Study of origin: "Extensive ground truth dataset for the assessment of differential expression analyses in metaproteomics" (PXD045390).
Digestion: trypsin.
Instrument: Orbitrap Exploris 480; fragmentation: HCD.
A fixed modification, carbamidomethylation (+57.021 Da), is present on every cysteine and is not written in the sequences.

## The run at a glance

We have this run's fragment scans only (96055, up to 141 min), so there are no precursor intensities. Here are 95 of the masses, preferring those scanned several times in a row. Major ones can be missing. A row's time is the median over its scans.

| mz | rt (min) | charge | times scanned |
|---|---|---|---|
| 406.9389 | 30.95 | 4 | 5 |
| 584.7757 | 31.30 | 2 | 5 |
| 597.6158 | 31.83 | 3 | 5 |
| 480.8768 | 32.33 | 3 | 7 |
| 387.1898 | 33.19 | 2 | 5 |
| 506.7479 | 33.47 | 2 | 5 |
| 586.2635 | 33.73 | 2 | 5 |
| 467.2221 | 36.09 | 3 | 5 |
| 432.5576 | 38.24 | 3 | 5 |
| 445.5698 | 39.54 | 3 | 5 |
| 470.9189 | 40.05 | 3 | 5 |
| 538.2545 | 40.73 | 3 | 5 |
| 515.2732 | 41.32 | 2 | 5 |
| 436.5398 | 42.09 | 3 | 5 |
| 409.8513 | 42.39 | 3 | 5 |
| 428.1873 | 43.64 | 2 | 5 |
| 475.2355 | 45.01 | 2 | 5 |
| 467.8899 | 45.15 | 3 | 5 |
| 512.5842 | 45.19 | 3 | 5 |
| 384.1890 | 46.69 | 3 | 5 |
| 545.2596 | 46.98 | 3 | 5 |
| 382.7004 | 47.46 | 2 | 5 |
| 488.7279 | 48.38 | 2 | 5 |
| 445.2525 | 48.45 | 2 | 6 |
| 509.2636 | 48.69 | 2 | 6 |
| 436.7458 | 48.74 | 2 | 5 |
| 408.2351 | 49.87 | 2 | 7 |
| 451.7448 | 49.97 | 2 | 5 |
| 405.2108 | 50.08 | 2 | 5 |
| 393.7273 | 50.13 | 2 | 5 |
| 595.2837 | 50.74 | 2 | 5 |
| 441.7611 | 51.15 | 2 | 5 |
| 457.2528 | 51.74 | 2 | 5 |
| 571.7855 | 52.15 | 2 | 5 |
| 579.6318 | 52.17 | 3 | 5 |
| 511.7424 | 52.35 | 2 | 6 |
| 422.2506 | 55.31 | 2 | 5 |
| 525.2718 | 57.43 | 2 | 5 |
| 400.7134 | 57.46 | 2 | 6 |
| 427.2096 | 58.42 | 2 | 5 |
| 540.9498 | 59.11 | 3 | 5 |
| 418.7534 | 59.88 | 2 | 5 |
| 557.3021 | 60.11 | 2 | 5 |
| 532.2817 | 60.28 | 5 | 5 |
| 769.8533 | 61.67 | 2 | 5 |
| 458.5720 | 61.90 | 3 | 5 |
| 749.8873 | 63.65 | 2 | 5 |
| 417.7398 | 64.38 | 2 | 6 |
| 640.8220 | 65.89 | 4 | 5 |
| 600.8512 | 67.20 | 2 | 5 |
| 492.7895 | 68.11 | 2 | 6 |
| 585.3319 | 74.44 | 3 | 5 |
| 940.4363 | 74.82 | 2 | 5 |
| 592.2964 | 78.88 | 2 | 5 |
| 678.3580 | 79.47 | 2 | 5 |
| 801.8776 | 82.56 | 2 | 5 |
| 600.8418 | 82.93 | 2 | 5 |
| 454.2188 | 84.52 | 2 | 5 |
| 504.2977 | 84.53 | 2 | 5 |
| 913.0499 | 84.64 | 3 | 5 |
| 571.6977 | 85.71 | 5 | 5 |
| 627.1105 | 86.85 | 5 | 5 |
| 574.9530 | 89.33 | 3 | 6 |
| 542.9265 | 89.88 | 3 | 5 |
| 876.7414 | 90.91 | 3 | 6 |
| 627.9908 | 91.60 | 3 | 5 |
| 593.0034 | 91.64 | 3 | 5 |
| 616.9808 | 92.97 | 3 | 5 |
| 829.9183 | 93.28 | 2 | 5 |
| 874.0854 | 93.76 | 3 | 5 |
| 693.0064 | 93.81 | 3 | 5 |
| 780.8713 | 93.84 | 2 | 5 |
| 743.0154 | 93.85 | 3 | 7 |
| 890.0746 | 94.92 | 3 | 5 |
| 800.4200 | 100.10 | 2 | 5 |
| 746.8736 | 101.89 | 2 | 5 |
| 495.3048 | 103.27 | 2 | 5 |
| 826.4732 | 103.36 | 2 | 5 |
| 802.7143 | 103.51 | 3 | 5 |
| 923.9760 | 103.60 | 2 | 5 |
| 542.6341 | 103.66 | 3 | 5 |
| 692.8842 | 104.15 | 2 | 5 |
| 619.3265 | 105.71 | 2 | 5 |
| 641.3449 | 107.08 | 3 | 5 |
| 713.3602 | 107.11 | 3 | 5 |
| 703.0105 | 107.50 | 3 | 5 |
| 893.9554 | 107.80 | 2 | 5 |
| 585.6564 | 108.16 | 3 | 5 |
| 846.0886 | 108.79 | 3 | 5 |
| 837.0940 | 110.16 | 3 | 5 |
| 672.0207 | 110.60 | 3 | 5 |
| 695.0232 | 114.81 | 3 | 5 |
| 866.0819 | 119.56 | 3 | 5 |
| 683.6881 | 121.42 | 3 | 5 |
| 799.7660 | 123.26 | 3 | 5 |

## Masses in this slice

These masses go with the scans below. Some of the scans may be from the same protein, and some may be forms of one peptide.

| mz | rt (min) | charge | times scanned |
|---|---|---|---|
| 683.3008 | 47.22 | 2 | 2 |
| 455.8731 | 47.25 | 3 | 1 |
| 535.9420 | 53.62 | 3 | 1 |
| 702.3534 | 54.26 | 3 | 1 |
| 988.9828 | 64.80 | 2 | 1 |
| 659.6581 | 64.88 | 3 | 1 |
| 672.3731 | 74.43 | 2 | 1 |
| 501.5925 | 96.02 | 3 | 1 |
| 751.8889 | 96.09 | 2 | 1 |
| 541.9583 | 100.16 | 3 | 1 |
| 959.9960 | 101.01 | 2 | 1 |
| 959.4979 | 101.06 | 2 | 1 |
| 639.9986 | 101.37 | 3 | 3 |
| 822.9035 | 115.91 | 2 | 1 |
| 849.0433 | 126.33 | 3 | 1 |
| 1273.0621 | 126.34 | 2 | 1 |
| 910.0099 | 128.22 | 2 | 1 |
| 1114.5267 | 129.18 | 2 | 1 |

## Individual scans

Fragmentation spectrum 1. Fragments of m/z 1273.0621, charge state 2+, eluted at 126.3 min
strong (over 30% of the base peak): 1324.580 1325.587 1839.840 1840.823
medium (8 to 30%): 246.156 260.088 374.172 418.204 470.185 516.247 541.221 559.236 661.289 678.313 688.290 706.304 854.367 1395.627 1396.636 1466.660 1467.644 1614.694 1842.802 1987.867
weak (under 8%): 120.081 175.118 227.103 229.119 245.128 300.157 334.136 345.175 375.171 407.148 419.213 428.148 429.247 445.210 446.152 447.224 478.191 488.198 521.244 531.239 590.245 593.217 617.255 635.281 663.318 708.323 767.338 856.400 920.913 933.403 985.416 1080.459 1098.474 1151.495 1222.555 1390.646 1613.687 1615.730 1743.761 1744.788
Peaks accounted for:
mz,ion
175.118,y1
246.156,y2
418.204,y4
767.338,y7
854.367,y8
985.416,y9
1098.474,y10
1324.580,y12
1395.627,y13
1466.660,y14
1839.840,y17
260.088,b3
488.198,b5
559.236,b6
706.304,b7
1080.459,y10-H2O
470.185,b5-H2O
541.221,b6-H2O
688.290,b7-H2O
531.239,a6
678.313,a7
227.103,internal PE
229.119,internal DL
245.128,internal FP
300.157,internal LDA
374.172,internal FPE
445.210,internal AFPE
447.224,internal LDAF
516.247,internal PEFAA
120.081,imm. F
1325.587,y12 iso1
1396.636,y13 iso1
Ranked matches:
1. SGDLDAFPEFAAPELMSSFDGDAR (0.99)

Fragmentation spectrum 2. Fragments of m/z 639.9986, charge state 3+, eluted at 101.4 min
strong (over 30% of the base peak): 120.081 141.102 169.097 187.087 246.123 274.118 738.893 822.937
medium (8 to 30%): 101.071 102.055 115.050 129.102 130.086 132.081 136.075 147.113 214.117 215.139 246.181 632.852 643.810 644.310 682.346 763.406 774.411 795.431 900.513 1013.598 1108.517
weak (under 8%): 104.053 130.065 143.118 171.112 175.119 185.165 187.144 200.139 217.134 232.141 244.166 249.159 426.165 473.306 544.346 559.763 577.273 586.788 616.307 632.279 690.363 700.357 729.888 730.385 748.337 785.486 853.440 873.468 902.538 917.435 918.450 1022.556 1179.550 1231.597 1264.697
Peaks accounted for:
mz,ion
147.113,y1
246.181,y2
473.306,y4
544.346,y5
785.486,y7
900.513,y8
1013.598,y9
1264.697,y12
632.852,y12²⁺
690.363,y13²⁺
738.893,y14²⁺
774.411,y15²⁺
822.937,y16²⁺
274.118,b2
129.102,y1-H2O
130.086,y1-NH3
729.888,y14-H2O²⁺
730.385,y14-NH3²⁺
246.123,a2
115.050,internal GG
141.102,internal PA-CO
169.097,internal PA
577.273,internal PDGGHI
101.071,imm. Q
Ranked matches:
1. SWPAPDGGHIDQIANLVK (0.99)

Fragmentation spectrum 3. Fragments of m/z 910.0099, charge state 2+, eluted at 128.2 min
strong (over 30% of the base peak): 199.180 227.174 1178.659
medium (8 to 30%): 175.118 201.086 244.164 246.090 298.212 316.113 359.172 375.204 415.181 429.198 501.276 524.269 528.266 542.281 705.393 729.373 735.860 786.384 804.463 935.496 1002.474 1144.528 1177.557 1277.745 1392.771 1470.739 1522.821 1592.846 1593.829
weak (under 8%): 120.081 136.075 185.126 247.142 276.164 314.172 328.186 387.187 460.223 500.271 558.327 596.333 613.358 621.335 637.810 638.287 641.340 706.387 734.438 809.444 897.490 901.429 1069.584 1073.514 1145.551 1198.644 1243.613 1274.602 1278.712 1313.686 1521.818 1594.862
Peaks accounted for:
mz,ion
244.164,y2
375.204,y3
621.335,y5
734.438,y6
897.490,y7
1178.659,y10
1277.745,y11
1392.771,y12
1521.818,y13
1592.846,y14
227.174,b2
298.212,b3
542.281,b5
641.340,b6
809.444,b8
524.269,b5-H2O
199.180,a2
613.358,a6
185.126,internal LA
201.086,internal AE
247.142,internal FV
314.172,internal LAE
316.113,internal AED
415.181,internal AEDV
429.198,internal LAED
558.327,internal PALYL
705.393,internal PALYLF
120.081,imm. F
136.075,imm. Y
1522.821,y13 iso1
Ranked matches:
1. ILAEDVPALYLFVMPK (0.99)

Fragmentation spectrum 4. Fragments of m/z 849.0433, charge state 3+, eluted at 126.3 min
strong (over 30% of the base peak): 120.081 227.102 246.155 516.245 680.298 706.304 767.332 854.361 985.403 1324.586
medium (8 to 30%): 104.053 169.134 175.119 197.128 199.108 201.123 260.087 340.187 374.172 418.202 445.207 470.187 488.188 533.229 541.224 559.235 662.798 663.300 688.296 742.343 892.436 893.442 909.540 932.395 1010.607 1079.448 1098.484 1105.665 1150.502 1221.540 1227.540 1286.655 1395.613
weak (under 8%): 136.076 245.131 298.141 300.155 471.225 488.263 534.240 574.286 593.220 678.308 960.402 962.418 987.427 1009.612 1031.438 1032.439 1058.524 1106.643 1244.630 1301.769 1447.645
Same neutral mass as scan 1, at another charge and at about the same time. The peaks in common include scan 1's y2, y4, y7, y8, y9, y10, y12 and y13.
Peaks accounted for:
mz,ion
175.119,y1
246.155,y2
418.202,y4
533.229,y5
680.298,y6
767.332,y7
854.361,y8
985.403,y9
1098.484,y10
1227.540,y11
1324.586,y12
662.798,y12²⁺
1395.613,y13
260.087,b3
559.235,b6
706.304,b7
932.395,b9
1150.502,b11
1221.540,b12
1447.645,b14
470.187,b5-H2O
541.224,b6-H2O
688.296,b7-H2O
678.308,a7
199.108,internal PE-CO
227.102,internal PE
245.131,internal LM
298.141,internal APE
300.155,internal LDA
340.187,internal PEL
374.172,internal FPE
445.207,internal AFPE
471.225,internal PELM
516.245,internal PEFAA
104.053,imm. M
120.081,imm. F
Ranked matches:
1. SGDLDAFPEFAAPELMSSFDGDAR (0.99)

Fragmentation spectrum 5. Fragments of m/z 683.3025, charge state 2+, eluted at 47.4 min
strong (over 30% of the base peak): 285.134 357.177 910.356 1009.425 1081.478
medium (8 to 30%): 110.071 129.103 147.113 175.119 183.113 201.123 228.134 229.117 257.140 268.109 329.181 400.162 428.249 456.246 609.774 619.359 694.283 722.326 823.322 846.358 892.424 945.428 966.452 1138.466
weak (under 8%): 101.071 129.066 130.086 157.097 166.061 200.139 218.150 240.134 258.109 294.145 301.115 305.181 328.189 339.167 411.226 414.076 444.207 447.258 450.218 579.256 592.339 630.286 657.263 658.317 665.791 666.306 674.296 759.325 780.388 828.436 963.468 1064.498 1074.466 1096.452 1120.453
Peaks accounted for:
mz,ion
147.113,y1
218.150,y2
305.181,y3
447.258,y5
780.388,y8
966.452,y10
1081.478,y11
609.774,y12²⁺
285.134,b2
400.162,b3
657.263,b6
129.103,y1-H2O
130.086,y1-NH3
200.139,y2-H2O
201.123,y2-NH3
257.140,a2
674.296,prec-H2O²⁺
258.109,internal GEA
110.071,imm. H
Ranked matches:
1. FHDGEAFDAASAK (0.90)
Probable second peptide in the scan: AGVEVSEDEM[+15.9949]QR/2 at m/z 683.30, with b2 129.066, y1 175.119, b3 228.134, b4 357.177, b5 456.246, y4 579.256, y5 694.283, y6 823.322, y7 910.356, y8 1009.425, y9 1138.466

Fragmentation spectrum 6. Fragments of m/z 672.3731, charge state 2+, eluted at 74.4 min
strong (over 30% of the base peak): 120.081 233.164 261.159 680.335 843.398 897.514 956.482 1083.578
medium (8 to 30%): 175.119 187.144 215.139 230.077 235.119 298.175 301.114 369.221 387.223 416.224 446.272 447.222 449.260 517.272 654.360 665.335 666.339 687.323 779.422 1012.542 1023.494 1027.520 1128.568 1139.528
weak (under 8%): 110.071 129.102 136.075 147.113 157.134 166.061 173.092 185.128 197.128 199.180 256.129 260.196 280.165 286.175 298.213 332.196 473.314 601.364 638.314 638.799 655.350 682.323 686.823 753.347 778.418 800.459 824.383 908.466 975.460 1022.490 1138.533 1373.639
Peaks accounted for:
mz,ion
147.113,y1
260.196,y2
601.364,y6
800.459,y8
897.514,y9
449.260,y9²⁺
1012.542,y10
1083.578,y11
261.159,b2
332.196,b3
447.222,b4
129.102,y1-H2O
233.164,a2
157.134,internal IA-CO
185.128,internal IA
120.081,imm. F
Ranked matches:
1. FIADPQAQAAALK (0.99)
Probable second peptide in the scan: LTTALYYTPSGR/2 at m/z 671.85, with y1 175.119, b2 215.139, b4 387.223, y4 416.224, y5 517.272, y6 680.335, y7 843.398, y8 956.482, y9 1027.520, y10 1128.568

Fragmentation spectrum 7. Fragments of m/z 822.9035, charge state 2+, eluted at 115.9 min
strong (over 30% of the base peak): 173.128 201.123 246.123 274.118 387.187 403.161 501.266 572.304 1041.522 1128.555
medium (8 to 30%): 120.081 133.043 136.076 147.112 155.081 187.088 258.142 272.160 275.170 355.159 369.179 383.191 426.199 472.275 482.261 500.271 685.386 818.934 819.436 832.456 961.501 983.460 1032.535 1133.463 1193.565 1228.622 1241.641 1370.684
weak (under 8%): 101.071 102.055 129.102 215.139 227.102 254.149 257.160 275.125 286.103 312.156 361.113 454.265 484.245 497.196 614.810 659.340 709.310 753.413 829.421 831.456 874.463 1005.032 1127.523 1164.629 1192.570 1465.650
Peaks accounted for:
mz,ion
147.112,y1
659.340,y5
1041.522,y9
1128.555,y10
1241.641,y11
1370.684,y12
274.118,b2
403.161,b3
129.102,y1-H2O
246.123,a2
254.149,internal GLT-H2O
272.160,internal GLT
383.191,internal PDGL
387.187,internal DGLT
102.055,imm. E
120.081,imm. F
136.076,imm. Y
Ranked matches:
1. SWEISPDGLTYTFK selected as M+1 (0.90)

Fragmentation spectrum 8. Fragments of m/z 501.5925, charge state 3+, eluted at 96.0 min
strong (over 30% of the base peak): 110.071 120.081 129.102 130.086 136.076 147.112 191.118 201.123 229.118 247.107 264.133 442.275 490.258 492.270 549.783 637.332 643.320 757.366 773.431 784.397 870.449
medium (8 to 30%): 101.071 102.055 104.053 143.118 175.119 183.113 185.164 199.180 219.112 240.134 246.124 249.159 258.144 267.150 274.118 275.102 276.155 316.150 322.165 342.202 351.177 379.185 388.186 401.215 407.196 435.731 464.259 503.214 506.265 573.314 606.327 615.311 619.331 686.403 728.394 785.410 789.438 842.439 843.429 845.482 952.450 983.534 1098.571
Peaks accounted for:
mz,ion
147.112,y1
276.155,y2
407.196,y3
506.265,y4
643.320,y5
322.165,y5²⁺
757.366,y6
379.185,y6²⁺
870.449,y7
435.731,y7²⁺
983.534,y8
492.270,y8²⁺
1098.571,y9
549.783,y9²⁺
606.327,y10²⁺
129.102,y1-H2O
130.086,y1-NH3
258.144,y2-H2O
274.118,b2-H2O
275.102,b2-NH3
388.186,b3-NH3
503.214,b4-NH3
615.311,b5-H2O
728.394,b6-H2O
842.439,b7-H2O
843.429,b7-NH3
490.258,b8-H2O²⁺
101.071,a1
264.133,a2
342.202,internal LDL
351.177,internal NHV
464.259,internal LNHV
102.055,imm. E
104.053,imm. M
110.071,imm. H
136.076,imm. Y
Ranked matches:
1. QYLDLLNHVMEK (0.99)
Probable second peptide in the scan: DLSLMPAVR/2 at m/z 501.28, with y1 175.119, b2 229.118, b3 316.150, y4 442.275, y5 573.314, y6 686.403, y7 773.431

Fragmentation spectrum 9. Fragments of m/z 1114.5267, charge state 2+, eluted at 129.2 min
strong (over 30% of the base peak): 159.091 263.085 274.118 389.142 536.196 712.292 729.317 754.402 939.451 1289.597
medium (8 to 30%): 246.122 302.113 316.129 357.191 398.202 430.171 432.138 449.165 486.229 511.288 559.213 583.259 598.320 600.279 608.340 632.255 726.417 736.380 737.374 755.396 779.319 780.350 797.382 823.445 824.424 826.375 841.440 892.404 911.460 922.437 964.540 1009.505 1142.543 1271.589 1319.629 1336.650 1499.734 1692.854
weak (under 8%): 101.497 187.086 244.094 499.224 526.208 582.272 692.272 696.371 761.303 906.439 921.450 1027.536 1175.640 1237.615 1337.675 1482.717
Peaks accounted for:
mz,ion
263.085,y2
449.165,y3
536.196,y4
779.319,y7
892.404,y8
1289.597,y12
1499.734,y14
357.191,b3
486.229,b4
600.279,b5
729.317,b6
826.375,b7
939.451,b8
1336.650,b12
1692.854,b16
761.303,y7-H2O
1271.589,y12-H2O
1482.717,y14-NH3
582.272,b5-H2O
712.292,b6-NH3
921.450,b8-H2O
922.437,b8-NH3
1319.629,b12-NH3
911.460,a8
244.094,internal EN
246.122,internal SW-CO
274.118,internal SW
302.113,internal WD
316.129,internal WE
389.142,internal SWD
398.202,internal PSNV
430.171,internal WEN
511.288,internal PSNVL
559.213,internal WENE
598.320,internal PSNVLS
608.340,internal PIPSNV
159.091,imm. W
Ranked matches:
1. GLWENEPIPSNVLSGVSWDE (0.99)

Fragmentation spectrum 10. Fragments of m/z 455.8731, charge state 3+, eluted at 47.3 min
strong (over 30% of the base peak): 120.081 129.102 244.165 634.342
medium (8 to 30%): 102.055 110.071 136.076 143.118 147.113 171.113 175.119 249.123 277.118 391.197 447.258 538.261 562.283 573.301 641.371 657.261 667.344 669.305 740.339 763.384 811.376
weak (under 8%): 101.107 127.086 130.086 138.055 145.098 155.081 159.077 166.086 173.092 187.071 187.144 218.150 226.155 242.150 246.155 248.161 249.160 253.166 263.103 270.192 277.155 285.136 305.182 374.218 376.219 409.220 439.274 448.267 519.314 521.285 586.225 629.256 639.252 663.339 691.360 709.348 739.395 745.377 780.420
The same neutral mass as scan 5, in a different charge state and at about the same time. The peaks in common include scan 5's b2, b6, y1, y2, y3 and y5.
Peaks accounted for:
mz,ion
147.113,y1
218.150,y2
305.182,y3
376.219,y4
447.258,y5
562.283,y6
709.348,y7
285.136,b2
586.225,b5
657.261,b6
129.102,y1-H2O
130.086,y1-NH3
639.252,b6-H2O
101.107,imm. K
102.055,imm. E
110.071,imm. H
120.081,imm. F
Ranked matches:
1. FHDGEAFDAASAK (0.99)
Probable second peptide in the scan: VAAMEYAR/2 at m/z 455.73, with b2 171.113, y1 175.119, b3 242.150, y2 246.155, y3 409.220, y4 538.261, y5 669.305, y6 740.339, y7 811.376

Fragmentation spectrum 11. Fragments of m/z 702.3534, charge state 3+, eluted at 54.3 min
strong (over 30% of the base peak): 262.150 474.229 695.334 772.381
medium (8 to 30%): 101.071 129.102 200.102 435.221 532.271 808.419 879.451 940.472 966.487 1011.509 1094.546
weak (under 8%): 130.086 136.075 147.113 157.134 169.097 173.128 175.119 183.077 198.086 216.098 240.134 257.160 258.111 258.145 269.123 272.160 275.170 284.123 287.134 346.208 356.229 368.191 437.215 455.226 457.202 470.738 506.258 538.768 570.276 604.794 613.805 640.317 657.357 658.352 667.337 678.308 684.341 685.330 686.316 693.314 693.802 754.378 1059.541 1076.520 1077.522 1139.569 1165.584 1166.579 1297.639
Peaks accounted for:
mz,ion
147.113,y1
275.170,y2
346.208,y3
532.271,y5
695.334,y6
808.419,y7
879.451,y8
966.487,y9
1094.546,y10
1165.584,y11
667.337,y13²⁺
356.229,b3
657.357,b6
772.381,b7
435.221,b8²⁺
940.472,b9
470.738,b9²⁺
1011.509,b10
506.258,b10²⁺
1139.569,b11
613.805,b12²⁺
1297.639,b13
129.102,y1-H2O
130.086,y1-NH3
257.160,y2-H2O
258.145,y2-NH3
678.308,y6-NH3
1077.522,y10-NH3
538.768,y10-H2O²⁺
754.378,b7-H2O
604.794,b12-H2O²⁺
640.317,b13-H2O²⁺
169.097,internal PA
198.086,internal QS-H2O
200.102,internal AQ
216.098,internal QS
240.134,internal PAA
269.123,internal AQS-H2O
272.160,internal SAI
284.123,internal ADP
287.134,internal AQS
368.191,internal PAAQ
455.226,internal PAAQS
101.071,imm. Q
136.075,imm. Y
1166.579,y11 iso1
Ranked matches:
1. KVQETADPAAQSAIYGEAQK (0.99)

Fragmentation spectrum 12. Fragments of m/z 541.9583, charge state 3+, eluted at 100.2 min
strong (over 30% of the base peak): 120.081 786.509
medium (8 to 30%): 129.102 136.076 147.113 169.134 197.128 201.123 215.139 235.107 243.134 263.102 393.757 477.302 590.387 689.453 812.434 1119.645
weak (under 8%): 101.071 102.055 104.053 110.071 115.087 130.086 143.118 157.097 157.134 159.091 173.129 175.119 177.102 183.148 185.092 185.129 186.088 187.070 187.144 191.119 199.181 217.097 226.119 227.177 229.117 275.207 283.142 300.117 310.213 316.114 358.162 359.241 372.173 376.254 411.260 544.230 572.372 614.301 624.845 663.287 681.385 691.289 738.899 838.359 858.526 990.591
Peaks accounted for:
mz,ion
147.113,y1
275.207,y2
376.254,y3
477.302,y4
590.387,y5
689.453,y6
786.509,y7
393.757,y7²⁺
990.591,y9
1119.645,y10
624.845,y11²⁺
681.385,y12²⁺
738.899,y13²⁺
263.102,b2
691.289,b6
838.359,b7
129.102,y1-H2O
130.086,y1-NH3
572.372,y5-H2O
235.107,a2
812.434,prec²⁺
169.134,internal PV-CO
187.070,internal EG
187.144,internal LT-CO
197.128,internal PV
201.123,internal DL-CO
215.139,internal LT
229.117,internal DL
243.134,internal LE
310.213,internal PVL
316.114,internal EEG
358.162,internal DLE
372.173,internal LEE
411.260,internal PVLT
102.055,imm. E
120.081,imm. F
Ranked matches:
1. FDLEEGFPVLTTKK (0.99)

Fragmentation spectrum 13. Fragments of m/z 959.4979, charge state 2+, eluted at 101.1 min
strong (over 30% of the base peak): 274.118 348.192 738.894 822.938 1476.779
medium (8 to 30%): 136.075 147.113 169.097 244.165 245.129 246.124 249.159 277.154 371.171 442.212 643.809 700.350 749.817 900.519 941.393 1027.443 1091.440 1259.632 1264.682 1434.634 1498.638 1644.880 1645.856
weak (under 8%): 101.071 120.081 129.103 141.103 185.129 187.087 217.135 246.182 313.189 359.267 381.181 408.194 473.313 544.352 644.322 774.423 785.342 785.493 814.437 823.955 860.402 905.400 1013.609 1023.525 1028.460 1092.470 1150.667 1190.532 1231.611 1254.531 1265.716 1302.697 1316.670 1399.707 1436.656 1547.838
The same neutral mass as scan 2, in a different charge state and at about the same time. Shared peaks include that scan's y5, y7, y8, y9, y12, y14²⁺, y15²⁺ and y16²⁺.
Peaks accounted for:
mz,ion
147.113,y1
246.182,y2
359.267,y3
473.313,y4
544.352,y5
785.493,y7
900.519,y8
1013.609,y9
1150.667,y10
1264.682,y12
1476.779,y14
738.894,y14²⁺
1547.838,y15
774.423,y15²⁺
1644.880,y16
822.938,y16²⁺
274.118,b2
371.171,b3
442.212,b4
905.400,b9
129.103,y1-H2O
814.437,y16-NH3²⁺
246.124,a2
141.103,internal PA-CO
169.097,internal PA
185.129,internal IA
313.189,internal QIA
381.181,internal PAPD
101.071,imm. Q
Ranked matches:
1. SWPAPDGGHIDQIANLVK (0.99)

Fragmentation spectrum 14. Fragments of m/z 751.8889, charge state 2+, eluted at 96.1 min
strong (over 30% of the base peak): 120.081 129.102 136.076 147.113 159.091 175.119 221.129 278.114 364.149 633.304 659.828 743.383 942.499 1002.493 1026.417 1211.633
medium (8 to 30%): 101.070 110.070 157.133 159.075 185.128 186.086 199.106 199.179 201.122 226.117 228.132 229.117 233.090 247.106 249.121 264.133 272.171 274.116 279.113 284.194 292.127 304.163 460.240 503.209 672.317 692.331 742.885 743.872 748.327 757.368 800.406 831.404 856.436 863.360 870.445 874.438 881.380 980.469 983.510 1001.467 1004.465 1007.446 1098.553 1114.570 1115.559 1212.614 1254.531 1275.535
Same neutral mass as scan 8, at another charge and at about the same time. Shared peaks include that scan's y1, y6, y7 and y9.
Peaks accounted for:
mz,ion
147.113,y1
757.368,y6
870.445,y7
1098.553,y9
1211.633,y10
292.127,b2
129.102,y1-H2O
274.116,b2-H2O
503.209,b4-NH3
980.469,b8-NH3
101.070,a1
264.133,a2
742.885,prec-H2O²⁺
110.070,imm. H
136.076,imm. Y
Ranked matches:
1. QYLDLLNHVMEK (0.90)

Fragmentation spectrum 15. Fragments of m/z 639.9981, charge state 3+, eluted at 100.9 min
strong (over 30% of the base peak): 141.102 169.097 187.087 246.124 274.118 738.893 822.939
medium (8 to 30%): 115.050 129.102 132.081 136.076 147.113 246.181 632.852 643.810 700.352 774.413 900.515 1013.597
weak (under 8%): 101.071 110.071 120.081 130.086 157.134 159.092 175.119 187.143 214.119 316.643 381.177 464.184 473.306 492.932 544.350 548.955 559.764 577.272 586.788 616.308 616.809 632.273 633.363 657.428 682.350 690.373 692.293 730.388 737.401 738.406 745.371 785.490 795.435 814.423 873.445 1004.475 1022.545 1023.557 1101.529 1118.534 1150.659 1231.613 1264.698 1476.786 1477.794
The same precursor as scan 2 and at about the same time. Recurring here: scan 2's y8, y9, y12, y12²⁺, y13²⁺, y14²⁺, y15²⁺ and y16²⁺.
Peaks accounted for:
mz,ion
147.113,y1
246.181,y2
473.306,y4
544.350,y5
657.428,y6
785.490,y7
900.515,y8
1013.597,y9
1150.659,y10
1264.698,y12
632.852,y12²⁺
690.373,y13²⁺
1476.786,y14
738.893,y14²⁺
774.413,y15²⁺
822.939,y16²⁺
274.118,b2
129.102,y1-H2O
130.086,y1-NH3
814.423,y16-NH3²⁺
246.124,a2
115.050,internal GG
141.102,internal PA-CO
169.097,internal PA
381.177,internal PAPD
577.272,internal PDGGHI
101.071,imm. Q
110.071,imm. H
159.092,imm. W
1477.794,y14 iso1
Ranked matches:
1. SWPAPDGGHIDQIANLVK (0.99)

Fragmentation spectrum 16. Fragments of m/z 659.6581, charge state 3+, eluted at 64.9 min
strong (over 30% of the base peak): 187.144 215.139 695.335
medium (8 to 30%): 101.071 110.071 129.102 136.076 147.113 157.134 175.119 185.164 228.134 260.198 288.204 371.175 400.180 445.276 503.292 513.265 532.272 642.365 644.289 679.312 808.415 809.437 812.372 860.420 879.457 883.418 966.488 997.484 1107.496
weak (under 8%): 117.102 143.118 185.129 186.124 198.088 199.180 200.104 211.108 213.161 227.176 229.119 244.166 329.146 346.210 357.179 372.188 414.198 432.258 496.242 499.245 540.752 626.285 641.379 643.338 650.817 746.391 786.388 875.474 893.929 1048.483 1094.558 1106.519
Against scan 11, this peptide measures about 128.09 Da lighter. Shared peaks include that scan's y1, y3, y5, y6, y7, y8, y9 and y10. Moved by the same mass: that scan's b7 to 644.289 (b6 here), b9 to 812.372 (b8 here), b10 to 883.418 (b9 here).
Peaks accounted for:
mz,ion
147.113,y1
346.210,y3
532.272,y5
695.335,y6
808.415,y7
879.457,y8
966.488,y9
1094.558,y10
228.134,b2
357.179,b3
644.289,b6
812.372,b8
883.418,b9
129.102,y1-H2O
211.108,b2-NH3
626.285,b6-H2O
329.146,internal EAQ
101.071,imm. Q
136.076,imm. Y
Ranked matches:
1. VQETADPAAQSAIYGEAQK (0.99)

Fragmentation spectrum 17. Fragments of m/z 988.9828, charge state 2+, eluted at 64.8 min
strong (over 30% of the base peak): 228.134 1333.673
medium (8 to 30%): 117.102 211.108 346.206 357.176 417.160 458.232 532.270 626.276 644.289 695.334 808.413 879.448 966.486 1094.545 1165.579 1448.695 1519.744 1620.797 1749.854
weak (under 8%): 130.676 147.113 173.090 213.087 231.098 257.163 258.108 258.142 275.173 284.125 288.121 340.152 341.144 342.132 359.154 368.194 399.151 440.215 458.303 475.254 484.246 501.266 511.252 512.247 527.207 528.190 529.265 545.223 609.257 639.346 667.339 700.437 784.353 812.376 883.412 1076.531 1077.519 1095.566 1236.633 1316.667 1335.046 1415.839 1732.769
Same neutral mass as scan 16, at another charge and at about the same time. Shared peaks include scan 16's y1, y3, y5, y6, y7, y8, y9 and y10.
Peaks accounted for:
mz,ion
147.113,y1
275.173,y2
346.206,y3
475.254,y4
532.270,y5
695.334,y6
808.413,y7
879.448,y8
966.486,y9
1094.545,y10
1165.579,y11
1236.633,y12
1333.673,y13
667.339,y13²⁺
1448.695,y14
1519.744,y15
1620.797,y16
1749.854,y17
228.134,b2
357.176,b3
458.232,b4
529.265,b5
644.289,b6
812.376,b8
883.412,b9
258.142,y2-NH3
1076.531,y10-H2O
1077.519,y10-NH3
1316.667,y13-NH3
1732.769,y17-NH3
211.108,b2-NH3
340.152,b3-NH3
440.215,b4-H2O
511.252,b5-H2O
626.276,b6-H2O
501.266,a5
173.090,internal TA
213.087,internal DP
231.098,internal ET
258.108,internal QE
284.125,internal ADP
288.121,internal TAD
341.144,internal QET-H2O
359.154,internal QET
368.194,internal PAAQ
417.160,internal ETAD
Ranked matches:
1. VQETADPAAQSAIYGEAQK (0.99)

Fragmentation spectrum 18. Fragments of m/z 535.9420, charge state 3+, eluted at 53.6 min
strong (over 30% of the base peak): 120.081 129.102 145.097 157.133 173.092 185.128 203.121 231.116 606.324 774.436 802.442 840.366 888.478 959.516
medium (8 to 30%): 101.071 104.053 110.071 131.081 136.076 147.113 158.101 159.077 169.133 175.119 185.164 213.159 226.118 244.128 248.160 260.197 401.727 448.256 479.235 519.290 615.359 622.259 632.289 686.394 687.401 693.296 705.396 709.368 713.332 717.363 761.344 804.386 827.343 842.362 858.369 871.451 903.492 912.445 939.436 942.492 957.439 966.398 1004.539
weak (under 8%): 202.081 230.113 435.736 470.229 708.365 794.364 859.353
Peaks accounted for:
mz,ion
147.113,y1
448.256,y4
606.324,y6
705.396,y7
802.442,y8
401.727,y8²⁺
903.492,y9
1004.539,y10
717.363,y14²⁺
173.092,b2
244.128,b3
129.102,y1-H2O
708.365,y14-H2O²⁺
226.118,b3-H2O
145.097,a2
120.081,imm. F
Ranked matches:
1. TAADDKTTPVGTGPFK (0.99)
Probable second peptide in the scan: MVFACSEAR/2 at m/z 535.74, with y1 175.119, b2 231.116, y5 622.259, y6 693.296, y7 840.366, y8 939.436

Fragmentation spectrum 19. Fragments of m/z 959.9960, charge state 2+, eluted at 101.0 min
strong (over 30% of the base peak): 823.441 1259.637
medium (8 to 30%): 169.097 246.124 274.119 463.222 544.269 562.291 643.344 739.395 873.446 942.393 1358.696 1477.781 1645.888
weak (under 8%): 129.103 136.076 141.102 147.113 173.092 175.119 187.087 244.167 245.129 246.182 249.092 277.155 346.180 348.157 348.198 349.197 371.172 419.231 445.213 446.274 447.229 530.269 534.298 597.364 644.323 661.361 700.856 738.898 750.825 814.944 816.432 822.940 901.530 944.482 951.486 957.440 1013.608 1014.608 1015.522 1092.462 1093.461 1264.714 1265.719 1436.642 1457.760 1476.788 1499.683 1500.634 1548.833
Peaks accounted for:
mz,ion
147.113,y1
246.182,y2
1013.608,y9
1264.714,y12
1476.788,y14
738.898,y14²⁺
822.940,y16²⁺
274.119,b2
371.172,b3
129.103,y1-H2O
246.124,a2
739.395,y14²⁺ iso1
823.441,y16²⁺ iso1
1014.608,y9 iso1
1265.719,y12 iso1
1477.781,y14 iso1
Ranked matches:
1. SWPAPDGGHIDQIANLVK selected as M+1 (0.80)

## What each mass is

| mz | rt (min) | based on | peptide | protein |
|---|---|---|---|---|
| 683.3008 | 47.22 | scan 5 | FHDGEAFDAASAK | Solute-binding component of ABC transporter (Q1MMT5) |
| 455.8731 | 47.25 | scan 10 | FHDGEAFDAASAK | Solute-binding component of ABC transporter (Q1MMT5) |
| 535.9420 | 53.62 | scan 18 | TAADDKTTPVGTGPFK | Solute-binding component of ABC transporter (Q1MMT5) |
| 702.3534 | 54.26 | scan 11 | KVQETADPAAQSAIYGEAQK | Solute-binding component of ABC transporter (Q1MMT5) |
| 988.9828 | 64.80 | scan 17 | VQETADPAAQSAIYGEAQK | Solute-binding component of ABC transporter (Q1MMT5) |
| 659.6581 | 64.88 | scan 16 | VQETADPAAQSAIYGEAQK | Solute-binding component of ABC transporter (Q1MMT5) |
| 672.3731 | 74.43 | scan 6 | FIADPQAQAAALK | Solute-binding component of ABC transporter (Q1MMT5) |
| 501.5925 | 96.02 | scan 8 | QYLDLLNHVMEK | thyA |
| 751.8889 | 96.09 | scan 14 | QYLDLLNHVMEK | thyA |
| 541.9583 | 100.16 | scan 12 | FDLEEGFPVLTTKK | thyA |
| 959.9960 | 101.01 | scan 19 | SWPAPDGGHIDQIANLVK selected as M+1 (uncertain) | thyA, if the peptide is right |
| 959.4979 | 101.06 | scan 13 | SWPAPDGGHIDQIANLVK | thyA |
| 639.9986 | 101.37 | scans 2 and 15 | SWPAPDGGHIDQIANLVK | thyA |
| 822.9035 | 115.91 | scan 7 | SWEISPDGLTYTFK selected as M+1 | Solute-binding component of ABC transporter (Q1MMT5) |
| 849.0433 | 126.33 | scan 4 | SGDLDAFPEFAAPELMSSFDGDAR | Solute-binding component of ABC transporter (Q1MMT5) |
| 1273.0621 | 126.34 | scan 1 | SGDLDAFPEFAAPELMSSFDGDAR | Solute-binding component of ABC transporter (Q1MMT5) |
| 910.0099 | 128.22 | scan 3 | ILAEDVPALYLFVMPK | Solute-binding component of ABC transporter (Q1MMT5) |
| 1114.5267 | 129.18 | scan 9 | GLWENEPIPSNVLSGVSWDE | Solute-binding component of ABC transporter (Q1MMT5) |

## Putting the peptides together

- Scans 1, 3, 4, 5, 6, 7, 9, 10, 11, 16, 17 and 18: 9 peptides of Solute-binding component of ABC transporter (RL0228, Q1MMT5, Rhizobium johnstonii). These scans cover residues 90-103, 110-122, 182-197, 231-267, 445-480 and 490-509 of its 509 residues.
- Scans 2, 8, 12, 13, 14 and 15: 3 peptides of Thymidylate synthase (thyA, Q1ME82, Rhizobium johnstonii). These scans cover residues 3-14, 36-49 and 100-117 of its 264 residues. Scan 19 may belong here too.